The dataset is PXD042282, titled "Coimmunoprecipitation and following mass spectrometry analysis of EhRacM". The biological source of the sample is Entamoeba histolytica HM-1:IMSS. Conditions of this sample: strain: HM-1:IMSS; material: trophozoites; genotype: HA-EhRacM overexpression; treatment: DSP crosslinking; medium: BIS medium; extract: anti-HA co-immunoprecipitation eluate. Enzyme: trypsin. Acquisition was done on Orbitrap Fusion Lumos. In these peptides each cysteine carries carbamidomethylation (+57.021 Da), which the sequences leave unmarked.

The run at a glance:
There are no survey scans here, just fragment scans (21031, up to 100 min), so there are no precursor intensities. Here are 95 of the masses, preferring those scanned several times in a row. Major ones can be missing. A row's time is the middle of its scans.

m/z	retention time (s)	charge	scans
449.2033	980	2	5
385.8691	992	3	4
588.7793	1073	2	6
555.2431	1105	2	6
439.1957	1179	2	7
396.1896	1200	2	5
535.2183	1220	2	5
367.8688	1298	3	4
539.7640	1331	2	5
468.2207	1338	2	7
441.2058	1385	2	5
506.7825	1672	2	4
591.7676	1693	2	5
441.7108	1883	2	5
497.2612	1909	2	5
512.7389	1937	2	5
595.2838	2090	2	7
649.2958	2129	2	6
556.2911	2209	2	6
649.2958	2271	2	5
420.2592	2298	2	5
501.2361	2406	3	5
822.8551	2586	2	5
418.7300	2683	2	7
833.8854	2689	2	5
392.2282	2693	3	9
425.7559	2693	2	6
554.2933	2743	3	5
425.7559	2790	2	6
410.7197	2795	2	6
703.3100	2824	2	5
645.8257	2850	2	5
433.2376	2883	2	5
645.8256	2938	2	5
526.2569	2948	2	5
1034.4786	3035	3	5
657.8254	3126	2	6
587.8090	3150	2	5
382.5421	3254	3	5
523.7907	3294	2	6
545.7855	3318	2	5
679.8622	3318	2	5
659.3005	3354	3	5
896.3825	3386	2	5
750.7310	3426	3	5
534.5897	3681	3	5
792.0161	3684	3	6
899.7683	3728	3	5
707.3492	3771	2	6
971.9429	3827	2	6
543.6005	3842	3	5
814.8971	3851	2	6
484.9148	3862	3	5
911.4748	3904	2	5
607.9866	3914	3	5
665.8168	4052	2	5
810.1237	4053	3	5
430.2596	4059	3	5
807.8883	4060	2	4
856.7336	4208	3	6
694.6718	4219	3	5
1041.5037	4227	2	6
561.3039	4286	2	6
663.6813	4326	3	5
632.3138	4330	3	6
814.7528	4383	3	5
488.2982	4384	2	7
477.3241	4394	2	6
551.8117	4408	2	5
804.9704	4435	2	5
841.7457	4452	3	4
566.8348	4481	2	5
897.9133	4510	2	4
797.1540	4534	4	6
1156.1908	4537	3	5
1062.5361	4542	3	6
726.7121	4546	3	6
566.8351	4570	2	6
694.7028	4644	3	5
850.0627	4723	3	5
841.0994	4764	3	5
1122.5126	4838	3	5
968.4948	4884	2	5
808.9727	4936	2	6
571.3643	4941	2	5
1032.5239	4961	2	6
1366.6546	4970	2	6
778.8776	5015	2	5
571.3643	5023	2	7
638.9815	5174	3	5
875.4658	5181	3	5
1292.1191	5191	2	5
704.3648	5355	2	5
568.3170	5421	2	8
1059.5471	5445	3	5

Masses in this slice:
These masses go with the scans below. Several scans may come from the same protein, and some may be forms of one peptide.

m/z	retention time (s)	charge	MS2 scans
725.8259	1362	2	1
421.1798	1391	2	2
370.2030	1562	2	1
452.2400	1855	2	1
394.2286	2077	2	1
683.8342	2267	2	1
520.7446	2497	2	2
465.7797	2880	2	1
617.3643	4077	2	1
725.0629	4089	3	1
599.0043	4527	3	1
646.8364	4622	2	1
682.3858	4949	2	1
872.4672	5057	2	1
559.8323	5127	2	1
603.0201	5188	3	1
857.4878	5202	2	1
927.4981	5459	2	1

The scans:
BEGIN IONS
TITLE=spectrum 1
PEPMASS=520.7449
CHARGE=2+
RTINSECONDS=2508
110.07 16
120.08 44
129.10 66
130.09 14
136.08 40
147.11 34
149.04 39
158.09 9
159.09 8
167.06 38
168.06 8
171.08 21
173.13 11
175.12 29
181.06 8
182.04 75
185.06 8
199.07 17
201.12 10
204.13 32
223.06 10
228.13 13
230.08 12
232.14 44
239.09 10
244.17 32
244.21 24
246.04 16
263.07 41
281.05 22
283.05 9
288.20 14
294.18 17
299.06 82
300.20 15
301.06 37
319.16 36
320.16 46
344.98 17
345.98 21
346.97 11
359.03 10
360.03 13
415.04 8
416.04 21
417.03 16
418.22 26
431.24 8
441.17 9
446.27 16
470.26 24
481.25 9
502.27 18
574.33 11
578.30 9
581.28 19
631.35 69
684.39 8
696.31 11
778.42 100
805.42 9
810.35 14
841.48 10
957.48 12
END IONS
Shortlist:
  DM[Oxidation]FGQTIGR [0.99]
Fragment assignments:
immonium F 120.08
y1-NH3 158.09
y1 175.12
b2-CH4SO 199.07
y2 232.14
b2 263.07
y4 446.27
y5 574.33
y6 631.35
y7 778.42

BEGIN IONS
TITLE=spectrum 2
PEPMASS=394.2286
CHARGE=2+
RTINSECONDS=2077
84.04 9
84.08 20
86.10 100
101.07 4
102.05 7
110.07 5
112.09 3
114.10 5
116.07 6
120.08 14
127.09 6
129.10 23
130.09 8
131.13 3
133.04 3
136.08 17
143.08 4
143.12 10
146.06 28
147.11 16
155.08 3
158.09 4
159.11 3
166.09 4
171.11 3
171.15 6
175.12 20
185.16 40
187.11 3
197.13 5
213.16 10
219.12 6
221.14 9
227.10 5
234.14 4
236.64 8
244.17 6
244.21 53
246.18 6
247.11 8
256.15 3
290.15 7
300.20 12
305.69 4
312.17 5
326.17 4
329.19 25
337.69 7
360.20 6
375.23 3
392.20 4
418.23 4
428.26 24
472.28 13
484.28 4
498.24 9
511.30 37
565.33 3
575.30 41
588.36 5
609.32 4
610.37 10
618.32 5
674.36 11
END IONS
Shortlist:
  IVM[Oxidation]VPGR [0.99]
Fragment assignments:
immonium L/I 86.10
immonium R-NH3 112.09
y1-NH3 158.09
y1 175.12
a2 185.16
b2 213.16
y6-CH4SO(2+) 305.69
y3-NH3 312.17
y3 329.19
y6(2+) 337.69
b3 360.20
y4 428.26
y5-CH4SO 511.30
y5 575.30
y6-CH4SO 610.37
y6 674.36

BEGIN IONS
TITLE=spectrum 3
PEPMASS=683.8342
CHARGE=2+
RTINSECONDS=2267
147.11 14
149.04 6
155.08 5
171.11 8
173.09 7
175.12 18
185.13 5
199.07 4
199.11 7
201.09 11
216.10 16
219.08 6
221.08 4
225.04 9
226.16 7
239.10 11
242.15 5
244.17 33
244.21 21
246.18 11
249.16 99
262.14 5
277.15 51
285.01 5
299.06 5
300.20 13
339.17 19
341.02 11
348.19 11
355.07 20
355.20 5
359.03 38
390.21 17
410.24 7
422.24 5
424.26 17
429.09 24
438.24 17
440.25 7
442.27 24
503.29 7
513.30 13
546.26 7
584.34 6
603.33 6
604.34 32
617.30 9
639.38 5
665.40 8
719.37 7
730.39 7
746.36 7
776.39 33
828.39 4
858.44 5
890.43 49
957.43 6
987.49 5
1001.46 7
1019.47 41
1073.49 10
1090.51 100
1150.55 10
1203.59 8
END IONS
Shortlist:
  YLAENGDTISQR [0.99]
Fragment assignments:
internal AE-CO 173.09
y1 175.12
internal LA 185.13
internal AE 201.09
internal SQ 216.10
a2 249.16
b2 277.15
b3 348.19
y3 390.21
y4 503.29
y5 604.34
y6 719.37
y7 776.39
y8 890.43
y9-H2O 1001.46
y9 1019.47
y10-NH3 1073.49
y10 1090.51
y11 1203.59

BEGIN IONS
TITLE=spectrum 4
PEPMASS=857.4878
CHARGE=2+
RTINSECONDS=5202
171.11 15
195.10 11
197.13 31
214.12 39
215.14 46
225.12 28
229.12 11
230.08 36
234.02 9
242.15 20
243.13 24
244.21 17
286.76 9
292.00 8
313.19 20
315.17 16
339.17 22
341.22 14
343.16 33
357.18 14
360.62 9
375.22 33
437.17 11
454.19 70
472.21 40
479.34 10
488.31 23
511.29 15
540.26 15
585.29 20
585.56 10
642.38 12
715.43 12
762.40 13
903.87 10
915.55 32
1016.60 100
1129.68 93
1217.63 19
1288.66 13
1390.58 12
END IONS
Shortlist:
  ELNDIITTVNLIVEK [0.99]
Fragment assignments:
internal VN 214.12
a2 215.14
b2-H2O 225.12
internal DI 229.12
internal ND 230.08
b2 243.13
internal TVN 315.17
b3-H2O 339.17
internal NLI 341.22
internal LND 343.16
b3 357.18
y3 375.22
b4-H2O 454.19
b4 472.21
y4 488.31
b5 585.29
y6 715.43
y8 915.55
y9 1016.60
y10 1129.68

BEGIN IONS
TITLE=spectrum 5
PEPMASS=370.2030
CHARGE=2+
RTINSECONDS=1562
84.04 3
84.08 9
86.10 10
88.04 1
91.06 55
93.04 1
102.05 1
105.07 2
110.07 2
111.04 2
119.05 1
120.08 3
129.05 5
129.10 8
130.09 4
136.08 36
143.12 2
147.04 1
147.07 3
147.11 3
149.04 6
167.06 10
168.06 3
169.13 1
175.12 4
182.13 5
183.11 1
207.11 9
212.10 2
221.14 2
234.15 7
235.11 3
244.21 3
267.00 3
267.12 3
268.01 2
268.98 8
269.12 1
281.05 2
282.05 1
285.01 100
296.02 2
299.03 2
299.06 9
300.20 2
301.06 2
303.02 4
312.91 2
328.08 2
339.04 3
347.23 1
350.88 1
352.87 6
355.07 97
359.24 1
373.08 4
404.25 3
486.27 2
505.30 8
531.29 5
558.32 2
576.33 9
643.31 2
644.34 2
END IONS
Shortlist:
  YATGLSK [0.99]
Fragment assignments:
immonium K-NH3 84.08
immonium L/I 86.10
y1-H2O 129.10
y1-NH3 130.09
immonium Y 136.08
y1 147.11
a2 207.11
y2 234.15
b2 235.11
y3 347.23
y4 404.25
y5 505.30
y6-H2O 558.32
y6 576.33

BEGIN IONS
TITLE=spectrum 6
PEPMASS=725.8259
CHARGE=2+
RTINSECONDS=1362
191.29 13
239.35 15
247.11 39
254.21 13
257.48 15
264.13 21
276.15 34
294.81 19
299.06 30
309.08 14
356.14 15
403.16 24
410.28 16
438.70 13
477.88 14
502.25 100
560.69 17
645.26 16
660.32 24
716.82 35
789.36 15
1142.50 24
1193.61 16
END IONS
Shortlist:
  QYQNQEGTPEEK [0.90]
Fragment assignments:
a2 264.13
y2 276.15
internal PEE 356.14
b3-NH3 403.16
y4 502.25
b5-NH3 645.26
y6 660.32
prec-H2O(2+) 716.82
y7 789.36
y10-NH3 1142.50

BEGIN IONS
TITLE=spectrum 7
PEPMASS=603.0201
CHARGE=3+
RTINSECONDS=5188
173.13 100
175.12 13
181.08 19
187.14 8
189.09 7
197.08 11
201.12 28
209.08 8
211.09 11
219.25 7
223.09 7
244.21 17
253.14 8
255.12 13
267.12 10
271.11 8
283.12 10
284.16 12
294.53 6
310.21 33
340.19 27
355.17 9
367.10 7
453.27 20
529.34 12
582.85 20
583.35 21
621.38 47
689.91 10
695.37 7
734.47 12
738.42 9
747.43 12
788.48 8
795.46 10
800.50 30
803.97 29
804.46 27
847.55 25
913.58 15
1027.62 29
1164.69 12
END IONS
Shortlist:
  SLIDTLHNLGTLQLLR [0.99]
Fragment assignments:
a2 173.13
y1 175.12
b2 201.12
y4 529.34
y10(2+) 582.85
y10(2+)+i 583.35
y12(2+) 689.91
b13-NH3(2+) 695.37
y13-H2O(2+) 738.42
y13(2+) 747.43
y14-NH3(2+) 795.46
y7 800.50
y14(2+) 803.97
y8 913.58
y9 1027.62
y10 1164.69

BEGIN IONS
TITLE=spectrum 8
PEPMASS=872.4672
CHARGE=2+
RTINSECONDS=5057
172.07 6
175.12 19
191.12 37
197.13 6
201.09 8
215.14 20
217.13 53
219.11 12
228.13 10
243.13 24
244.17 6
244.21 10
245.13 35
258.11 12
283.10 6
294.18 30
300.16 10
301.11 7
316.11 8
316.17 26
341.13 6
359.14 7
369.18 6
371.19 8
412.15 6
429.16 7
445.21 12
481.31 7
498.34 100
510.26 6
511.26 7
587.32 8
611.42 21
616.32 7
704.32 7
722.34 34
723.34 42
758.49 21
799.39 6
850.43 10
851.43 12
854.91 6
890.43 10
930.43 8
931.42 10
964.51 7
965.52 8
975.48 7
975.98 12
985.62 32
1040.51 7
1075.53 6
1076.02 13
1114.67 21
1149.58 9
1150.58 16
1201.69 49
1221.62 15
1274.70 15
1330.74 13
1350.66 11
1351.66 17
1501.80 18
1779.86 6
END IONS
Shortlist:
  LEGNESELNFIPLLR [0.99]
Fragment assignments:
y1 175.12
a2 215.14
b2 243.13
internal EGN-H2O 283.10
b3 300.16
internal EGN 301.11
y4-NH3 481.31
y4 498.34
y5 611.42
y6 758.49
y8 985.62
y9 1114.67
y10 1201.69
y11 1330.74
y13 1501.80

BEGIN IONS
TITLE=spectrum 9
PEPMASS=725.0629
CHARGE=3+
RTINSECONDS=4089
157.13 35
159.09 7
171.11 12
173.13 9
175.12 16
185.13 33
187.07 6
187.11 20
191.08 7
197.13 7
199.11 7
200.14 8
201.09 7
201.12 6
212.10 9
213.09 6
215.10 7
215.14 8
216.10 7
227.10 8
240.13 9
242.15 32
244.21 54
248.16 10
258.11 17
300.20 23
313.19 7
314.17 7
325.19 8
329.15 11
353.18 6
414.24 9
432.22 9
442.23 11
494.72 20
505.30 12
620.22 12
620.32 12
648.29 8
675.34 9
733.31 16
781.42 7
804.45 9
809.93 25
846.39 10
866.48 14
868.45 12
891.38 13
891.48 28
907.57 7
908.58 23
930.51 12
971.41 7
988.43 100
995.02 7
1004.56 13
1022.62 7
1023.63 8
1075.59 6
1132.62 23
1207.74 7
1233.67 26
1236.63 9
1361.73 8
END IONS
Shortlist:
  LAEGAIGSLQTGAISAIDKETK [0.99]
Fragment assignments:
a2 157.13
b2 185.13
internal GAI 242.15
y2 248.16
internal AEG 258.11
b3 314.17
internal AEGA 329.15
b4-H2O 353.18
b5 442.23
y4 505.30
y5 620.32
y15(2+) 781.42
y7 804.45
y16(2+) 809.93
y17(2+) 866.48
y8 891.48
y19(2+) 930.51
y20(2+) 995.02
y9 1004.56
y10 1075.59
y11 1132.62
y12 1233.67
y13 1361.73

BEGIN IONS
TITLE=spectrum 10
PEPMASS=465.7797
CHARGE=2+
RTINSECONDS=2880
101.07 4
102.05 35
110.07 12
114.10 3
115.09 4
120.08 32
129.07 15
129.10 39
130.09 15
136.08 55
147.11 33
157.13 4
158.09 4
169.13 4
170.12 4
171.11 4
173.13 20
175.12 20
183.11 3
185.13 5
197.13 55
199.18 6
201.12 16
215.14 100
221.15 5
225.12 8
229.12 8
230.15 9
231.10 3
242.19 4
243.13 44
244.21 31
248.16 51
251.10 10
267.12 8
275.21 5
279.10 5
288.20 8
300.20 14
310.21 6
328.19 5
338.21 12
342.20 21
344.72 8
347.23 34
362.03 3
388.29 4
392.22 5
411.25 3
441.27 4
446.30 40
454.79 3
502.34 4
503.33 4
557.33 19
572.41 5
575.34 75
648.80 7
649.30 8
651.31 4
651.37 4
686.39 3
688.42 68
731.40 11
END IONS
Shortlist:
  EIIEVVTK [0.99]
Fragment assignments:
a1 102.05
y1-H2O 129.10
y1-NH3 130.09
y1 147.11
internal VT-CO 173.13
internal VT-H2O 183.11
internal VT 201.12
a2 215.14
b2-H2O 225.12
internal EV 229.12
y2-H2O 230.15
b2 243.13
y2 248.16
internal EVV 328.19
b3-H2O 338.21
internal IEV 342.20
y6(2+) 344.72
y3 347.23
internal IEVV 441.27
y4 446.30
y5-H2O 557.33
y5 575.34
y6 688.42

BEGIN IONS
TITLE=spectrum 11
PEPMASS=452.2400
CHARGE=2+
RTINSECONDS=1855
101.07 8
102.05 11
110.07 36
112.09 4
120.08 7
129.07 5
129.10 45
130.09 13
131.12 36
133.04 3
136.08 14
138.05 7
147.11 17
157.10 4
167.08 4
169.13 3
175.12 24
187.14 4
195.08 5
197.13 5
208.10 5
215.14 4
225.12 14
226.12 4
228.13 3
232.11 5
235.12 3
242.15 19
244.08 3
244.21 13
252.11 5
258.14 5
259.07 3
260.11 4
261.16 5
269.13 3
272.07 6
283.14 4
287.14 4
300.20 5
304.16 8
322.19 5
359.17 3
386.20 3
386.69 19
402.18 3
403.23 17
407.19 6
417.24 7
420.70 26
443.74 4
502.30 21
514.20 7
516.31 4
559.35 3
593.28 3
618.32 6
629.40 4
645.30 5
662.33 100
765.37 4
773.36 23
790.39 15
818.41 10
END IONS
Shortlist:
  LQCVVER [0.99]
Fragment assignments:
immonium Q 101.07
immonium E 102.05
immonium R-NH3 112.09
immonium C(cam) 133.04
y1 175.12
b2-NH3 225.12
internal CV-CO 232.11
b2 242.15
internal CV 260.11
y2-NH3 287.14
y2 304.16
internal CVV 359.17
y3-NH3 386.20
y6-H2O(2+) 386.69
b3 402.18
y3 403.23
y4 502.30
y5-NH3 645.30
y5 662.33
y6-NH3 773.36
y6 790.39

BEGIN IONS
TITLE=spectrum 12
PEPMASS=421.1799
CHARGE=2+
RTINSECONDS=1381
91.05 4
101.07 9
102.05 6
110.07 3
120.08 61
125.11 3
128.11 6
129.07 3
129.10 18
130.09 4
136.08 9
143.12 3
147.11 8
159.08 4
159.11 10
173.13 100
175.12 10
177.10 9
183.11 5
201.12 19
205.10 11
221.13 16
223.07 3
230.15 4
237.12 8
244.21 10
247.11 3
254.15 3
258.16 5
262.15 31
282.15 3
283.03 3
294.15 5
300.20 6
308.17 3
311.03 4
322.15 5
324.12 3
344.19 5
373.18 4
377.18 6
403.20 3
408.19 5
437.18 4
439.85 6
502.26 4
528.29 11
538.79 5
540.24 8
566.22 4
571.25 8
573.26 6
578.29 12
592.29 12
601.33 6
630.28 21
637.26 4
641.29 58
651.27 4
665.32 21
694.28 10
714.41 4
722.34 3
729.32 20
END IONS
Shortlist:
  FGAEDM[Oxidation]R [0.99]
Fragment assignments:
immonium E 102.05
immonium F 120.08
y1 175.12
a2 177.10
b2 205.10
y2-CH4SO 258.16
y2 322.15
y3-CH4SO 373.18
y3 437.18
y4 566.22
y5-CH4SO 573.26
y6-CH4SO 630.28
y5 637.26
y6 694.28

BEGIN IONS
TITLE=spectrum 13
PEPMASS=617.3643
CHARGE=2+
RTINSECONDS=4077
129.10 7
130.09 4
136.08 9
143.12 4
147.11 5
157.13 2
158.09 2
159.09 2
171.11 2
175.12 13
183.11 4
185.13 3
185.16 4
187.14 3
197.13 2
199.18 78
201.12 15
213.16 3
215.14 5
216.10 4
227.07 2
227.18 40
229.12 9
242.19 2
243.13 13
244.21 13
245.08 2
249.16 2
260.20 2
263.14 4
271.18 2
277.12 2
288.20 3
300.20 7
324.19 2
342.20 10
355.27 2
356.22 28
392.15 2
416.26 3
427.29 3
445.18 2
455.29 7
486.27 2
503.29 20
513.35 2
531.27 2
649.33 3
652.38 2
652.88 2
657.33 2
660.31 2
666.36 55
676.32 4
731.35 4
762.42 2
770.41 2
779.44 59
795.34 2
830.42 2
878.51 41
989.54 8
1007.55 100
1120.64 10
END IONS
Shortlist:
  IIEVLYSQLR [0.99]
Fragment assignments:
immonium Y 136.08
y1-NH3 158.09
y1 175.12
internal VL-CO 185.16
a2 199.18
internal EV-CO 201.12
internal VL 213.16
internal IE-CO 215.14
internal SQ 216.10
b2 227.18
internal EV 229.12
internal IE 243.13
y2-NH3 271.18
y2 288.20
internal IEV-H2O 324.19
internal IEV 342.20
b3 356.22
y3 416.26
a4 427.29
b4 455.29
y4-NH3 486.27
y4 503.29
y5-NH3 649.33
y5 666.36
y6-NH3 762.42
y6 779.44
y7 878.51
y8-H2O 989.54
y8 1007.55
y9 1120.64

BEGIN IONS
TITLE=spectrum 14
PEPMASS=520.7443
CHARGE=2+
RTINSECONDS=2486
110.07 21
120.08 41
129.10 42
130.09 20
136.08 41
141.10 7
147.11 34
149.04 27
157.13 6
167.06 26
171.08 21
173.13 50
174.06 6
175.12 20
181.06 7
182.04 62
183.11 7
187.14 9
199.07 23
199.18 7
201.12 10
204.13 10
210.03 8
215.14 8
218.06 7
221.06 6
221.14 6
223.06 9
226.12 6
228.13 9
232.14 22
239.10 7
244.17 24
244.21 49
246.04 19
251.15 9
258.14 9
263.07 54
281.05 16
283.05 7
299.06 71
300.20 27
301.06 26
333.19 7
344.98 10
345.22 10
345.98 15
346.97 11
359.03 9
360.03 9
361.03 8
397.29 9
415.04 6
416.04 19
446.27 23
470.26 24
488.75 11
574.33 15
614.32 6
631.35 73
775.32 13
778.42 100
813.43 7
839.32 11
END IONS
Same precursor as scan 1 and at about the same time. The peaks in common include that scan's b2, y1, y2, y4, y5, y6 and y7.
Shortlist:
  DM[Oxidation]FGQTIGR [0.99]
Fragment assignments:
immonium F 120.08
y1 175.12
b2-CH4SO 199.07
y2 232.14
b2 263.07
y3 345.22
y4 446.27
prec-CH4SO(2+) 488.75
y5 574.33
y6-NH3 614.32
y6 631.35
y7 778.42

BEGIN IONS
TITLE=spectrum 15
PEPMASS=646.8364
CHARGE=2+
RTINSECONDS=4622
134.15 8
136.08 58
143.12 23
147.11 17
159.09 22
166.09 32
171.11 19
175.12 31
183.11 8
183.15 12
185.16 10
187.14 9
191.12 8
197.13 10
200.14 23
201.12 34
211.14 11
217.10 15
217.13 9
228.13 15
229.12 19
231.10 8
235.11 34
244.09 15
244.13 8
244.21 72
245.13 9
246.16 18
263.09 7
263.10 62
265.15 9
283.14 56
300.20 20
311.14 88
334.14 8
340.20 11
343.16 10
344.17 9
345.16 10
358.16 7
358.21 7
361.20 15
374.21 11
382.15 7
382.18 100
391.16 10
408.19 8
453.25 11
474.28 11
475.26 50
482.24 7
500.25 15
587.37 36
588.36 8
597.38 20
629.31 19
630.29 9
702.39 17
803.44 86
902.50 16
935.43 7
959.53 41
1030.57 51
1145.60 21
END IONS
Shortlist:
  FDAGVTDLIWR [0.99]
Fragment assignments:
immonium W 159.09
y1 175.12
internal AGV 228.13
a2 235.11
internal DAG 244.09
b2 263.10
b3 334.14
internal DAGV 343.16
y2-NH3 344.17
y2 361.20
b4 391.16
y3 474.28
y4 587.37
y5 702.39
y6 803.44
y7 902.50
y8 959.53
y9 1030.57
y10 1145.60

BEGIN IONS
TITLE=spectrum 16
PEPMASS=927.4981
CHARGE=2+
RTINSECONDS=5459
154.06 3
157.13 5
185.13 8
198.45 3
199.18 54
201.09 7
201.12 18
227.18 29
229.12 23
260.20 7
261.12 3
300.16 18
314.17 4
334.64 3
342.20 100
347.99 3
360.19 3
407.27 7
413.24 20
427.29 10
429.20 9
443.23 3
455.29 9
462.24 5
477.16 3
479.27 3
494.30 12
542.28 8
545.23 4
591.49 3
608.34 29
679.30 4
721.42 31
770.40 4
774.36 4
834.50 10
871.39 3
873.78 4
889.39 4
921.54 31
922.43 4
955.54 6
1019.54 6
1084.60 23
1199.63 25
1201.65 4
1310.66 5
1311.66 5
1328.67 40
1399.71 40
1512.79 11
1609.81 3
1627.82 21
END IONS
Shortlist:
  IIDLAEDYSIINSFLK [0.99]
Fragment assignments:
internal LA-CO 157.13
internal LA 185.13
a2 199.18
internal AE 201.09
internal SI 201.12
b2 227.18
internal ID 229.12
y2 260.20
internal DLA 300.16
internal LAE 314.17
b3 342.20
y3 407.27
internal IDLA 413.24
a4 427.29
internal DLAE 429.20
b4 455.29
internal INSF 462.24
y4 494.30
y5 608.34
y6 721.42
b7 770.40
y7 834.50
y8 921.54
y9 1084.60
y10 1199.63
y11-H2O 1310.66
y11-NH3 1311.66
y11 1328.67
y12 1399.71
y13 1512.79
y14-H2O 1609.81
y14 1627.82

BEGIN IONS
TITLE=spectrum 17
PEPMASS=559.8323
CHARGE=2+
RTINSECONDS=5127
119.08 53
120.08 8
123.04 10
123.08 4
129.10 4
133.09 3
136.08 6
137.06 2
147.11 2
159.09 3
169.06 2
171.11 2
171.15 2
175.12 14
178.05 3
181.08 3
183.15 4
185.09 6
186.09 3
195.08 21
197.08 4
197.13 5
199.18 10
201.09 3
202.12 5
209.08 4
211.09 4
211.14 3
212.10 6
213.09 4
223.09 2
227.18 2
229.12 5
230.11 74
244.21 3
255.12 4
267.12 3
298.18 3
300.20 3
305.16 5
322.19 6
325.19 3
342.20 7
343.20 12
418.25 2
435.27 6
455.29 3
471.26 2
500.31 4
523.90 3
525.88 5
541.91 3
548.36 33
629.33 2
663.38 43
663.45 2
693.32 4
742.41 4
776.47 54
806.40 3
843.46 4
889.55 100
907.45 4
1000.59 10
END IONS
Shortlist:
  TQLIDLLFR [0.99]
Fragment assignments:
immonium F 120.08
y1 175.12
internal LI-CO 199.18
a2 202.12
b2-H2O 212.10
b2-NH3 213.09
internal LI 227.18
internal ID 229.12
b2 230.11
y2-NH3 305.16
y2 322.19
b3-H2O 325.19
internal LID 342.20
b3 343.20
y3-NH3 418.25
y3 435.27
internal LIDL 455.29
y8-H2O(2+) 500.31
y4 548.36
y5 663.38
y6 776.47
y7 889.55
y8-NH3 1000.59

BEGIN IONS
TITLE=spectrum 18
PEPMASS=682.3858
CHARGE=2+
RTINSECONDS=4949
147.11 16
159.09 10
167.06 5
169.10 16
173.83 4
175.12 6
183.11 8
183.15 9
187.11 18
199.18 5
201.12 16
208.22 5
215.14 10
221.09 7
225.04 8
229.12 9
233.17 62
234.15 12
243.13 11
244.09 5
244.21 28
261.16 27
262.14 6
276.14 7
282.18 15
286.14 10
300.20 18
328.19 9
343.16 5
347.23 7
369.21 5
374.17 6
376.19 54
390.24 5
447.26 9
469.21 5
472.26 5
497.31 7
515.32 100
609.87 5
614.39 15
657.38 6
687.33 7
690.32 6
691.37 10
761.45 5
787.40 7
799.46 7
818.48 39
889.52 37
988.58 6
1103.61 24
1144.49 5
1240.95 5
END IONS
Shortlist:
  FLDVAGFVPALSK [0.99]
Fragment assignments:
y1 147.11
internal PA 169.10
internal LS-H2O 183.11
internal LS 201.12
internal LD 229.12
a2 233.17
y2 234.15
b2 261.16
internal AGF 276.14
internal PAL 282.18
internal DVA 286.14
internal LDV 328.19
internal DVAG 343.16
y3 347.23
internal PALS 369.21
b3 376.19
y5-H2O 497.31
y5 515.32
y6 614.39
y7 761.45
y8 818.48
y9 889.52
y10 988.58
y11 1103.61

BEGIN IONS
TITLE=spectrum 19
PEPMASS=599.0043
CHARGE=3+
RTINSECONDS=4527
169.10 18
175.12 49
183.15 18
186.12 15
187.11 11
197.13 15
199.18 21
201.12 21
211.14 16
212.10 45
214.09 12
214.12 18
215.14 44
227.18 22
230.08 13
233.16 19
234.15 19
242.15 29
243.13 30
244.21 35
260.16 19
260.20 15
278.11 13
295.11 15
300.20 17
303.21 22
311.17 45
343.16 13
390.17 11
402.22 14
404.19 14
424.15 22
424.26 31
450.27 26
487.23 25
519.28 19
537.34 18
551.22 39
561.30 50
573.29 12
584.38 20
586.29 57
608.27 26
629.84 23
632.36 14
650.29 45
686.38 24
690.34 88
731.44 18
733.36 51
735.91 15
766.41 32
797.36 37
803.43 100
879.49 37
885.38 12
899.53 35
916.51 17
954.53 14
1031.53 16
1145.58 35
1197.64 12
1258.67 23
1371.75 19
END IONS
Shortlist:
  IPNVLLNDILEEEKR [0.99]
Fragment assignments:
y1 175.12
a2 183.15
b2 211.14
y2 303.21
internal PNV 311.17
internal LND 343.16
y6(2+) 402.22
b4 424.26
b5 537.34
y4 561.30
y9(2+) 573.29
y10(2+) 629.84
y11(2+) 686.38
y5 690.34
y12(2+) 735.91
y6 803.43
b8 879.49
y7 916.51
y8 1031.53
y9 1145.58
y10 1258.67
y11 1371.75
Probable second peptide in the scan: FM[Oxidation]ELAYNLFVM[Oxidation]NDR (3+), giving b2 295.11, y3 404.19, b3 424.15, y4 551.22, b5 608.27, y5 650.29, y6 797.36, b7 885.38

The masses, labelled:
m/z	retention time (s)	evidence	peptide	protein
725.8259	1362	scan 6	QYQNQEGTPEEK	Uncharacterized protein (C4M3Q5)
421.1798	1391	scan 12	FGAEDM[Oxidation]R	Ribosome production factor 2 homolog (C4MAW7)
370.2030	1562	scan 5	YATGLSK	Uncharacterized protein (C4M3Q5)
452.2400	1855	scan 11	LQCVVER	Spindle pole body component (B1N426)
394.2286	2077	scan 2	IVM[Oxidation]VPGR	Ribosome production factor 2 homolog (C4MAW7)
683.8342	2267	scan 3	YLAENGDTISQR	Uncharacterized protein (C4M3Q5)
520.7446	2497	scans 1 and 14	DM[Oxidation]FGQTIGR	Ribosome production factor 2 homolog (C4MAW7)
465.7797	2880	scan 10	EIIEVVTK	Spindle pole body component (B1N426)
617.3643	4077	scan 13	IIEVLYSQLR	Spindle pole body component (B1N426)
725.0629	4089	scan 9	LAEGAIGSLQTGAISAIDKETK	Uncharacterized protein (C4M3Q5)
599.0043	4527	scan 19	IPNVLLNDILEEEKR	116 kDa U5 small nuclear ribonucleoprotein component (B1N373)
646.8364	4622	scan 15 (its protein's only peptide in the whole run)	FDAGVTDLIWR	methylated diphthine methylhydrolase (C4M9N2) (rests on one peptide)
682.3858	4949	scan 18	FLDVAGFVPALSK	Strumpellin (C4LTG1)
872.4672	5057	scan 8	LEGNESELNFIPLLR	116 kDa U5 small nuclear ribonucleoprotein component (B1N373)
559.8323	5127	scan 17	TQLIDLLFR	116 kDa U5 small nuclear ribonucleoprotein component (B1N373)
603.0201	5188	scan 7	SLIDTLHNLGTLQLLR	Strumpellin (C4LTG1)
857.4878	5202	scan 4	ELNDIITTVNLIVEK	Strumpellin (C4LTG1)
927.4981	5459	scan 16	IIDLAEDYSIINSFLK	Spindle pole body component (B1N426)

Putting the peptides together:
- Scans 1, 2, 12 and 14: 3 peptides of Ribosome production factor 2 homolog (EHI_029200, C4MAW7). These scans cover residues 217-223, 226-232 and 254-262 of its 295 residues.
- Scans 3, 5, 6 and 9: 4 peptides of Uncharacterized protein (EHI_146110, C4M3Q5). These scans cover residues 71-104 and 168-186 of its 397 residues.
- Scans 4, 7 and 18: 3 peptides of Strumpellin (EHI_045500, C4LTG1). These scans cover residues 852-866, 904-919 and 972-984 of its 1117 residues.
- Scans 8, 17 and 19: 3 peptides of 116 kDa U5 small nuclear ribonucleoprotein component (EHI_021380, B1N373). These scans cover residues 131-139, 398-412 and 731-745 of its 954 residues.
- Scans 10, 11, 13 and 16: 4 peptides of Spindle pole body component (EHI_043950, B1N426). These scans cover residues 63-85, 144-151 and 158-167 of its 220 residues.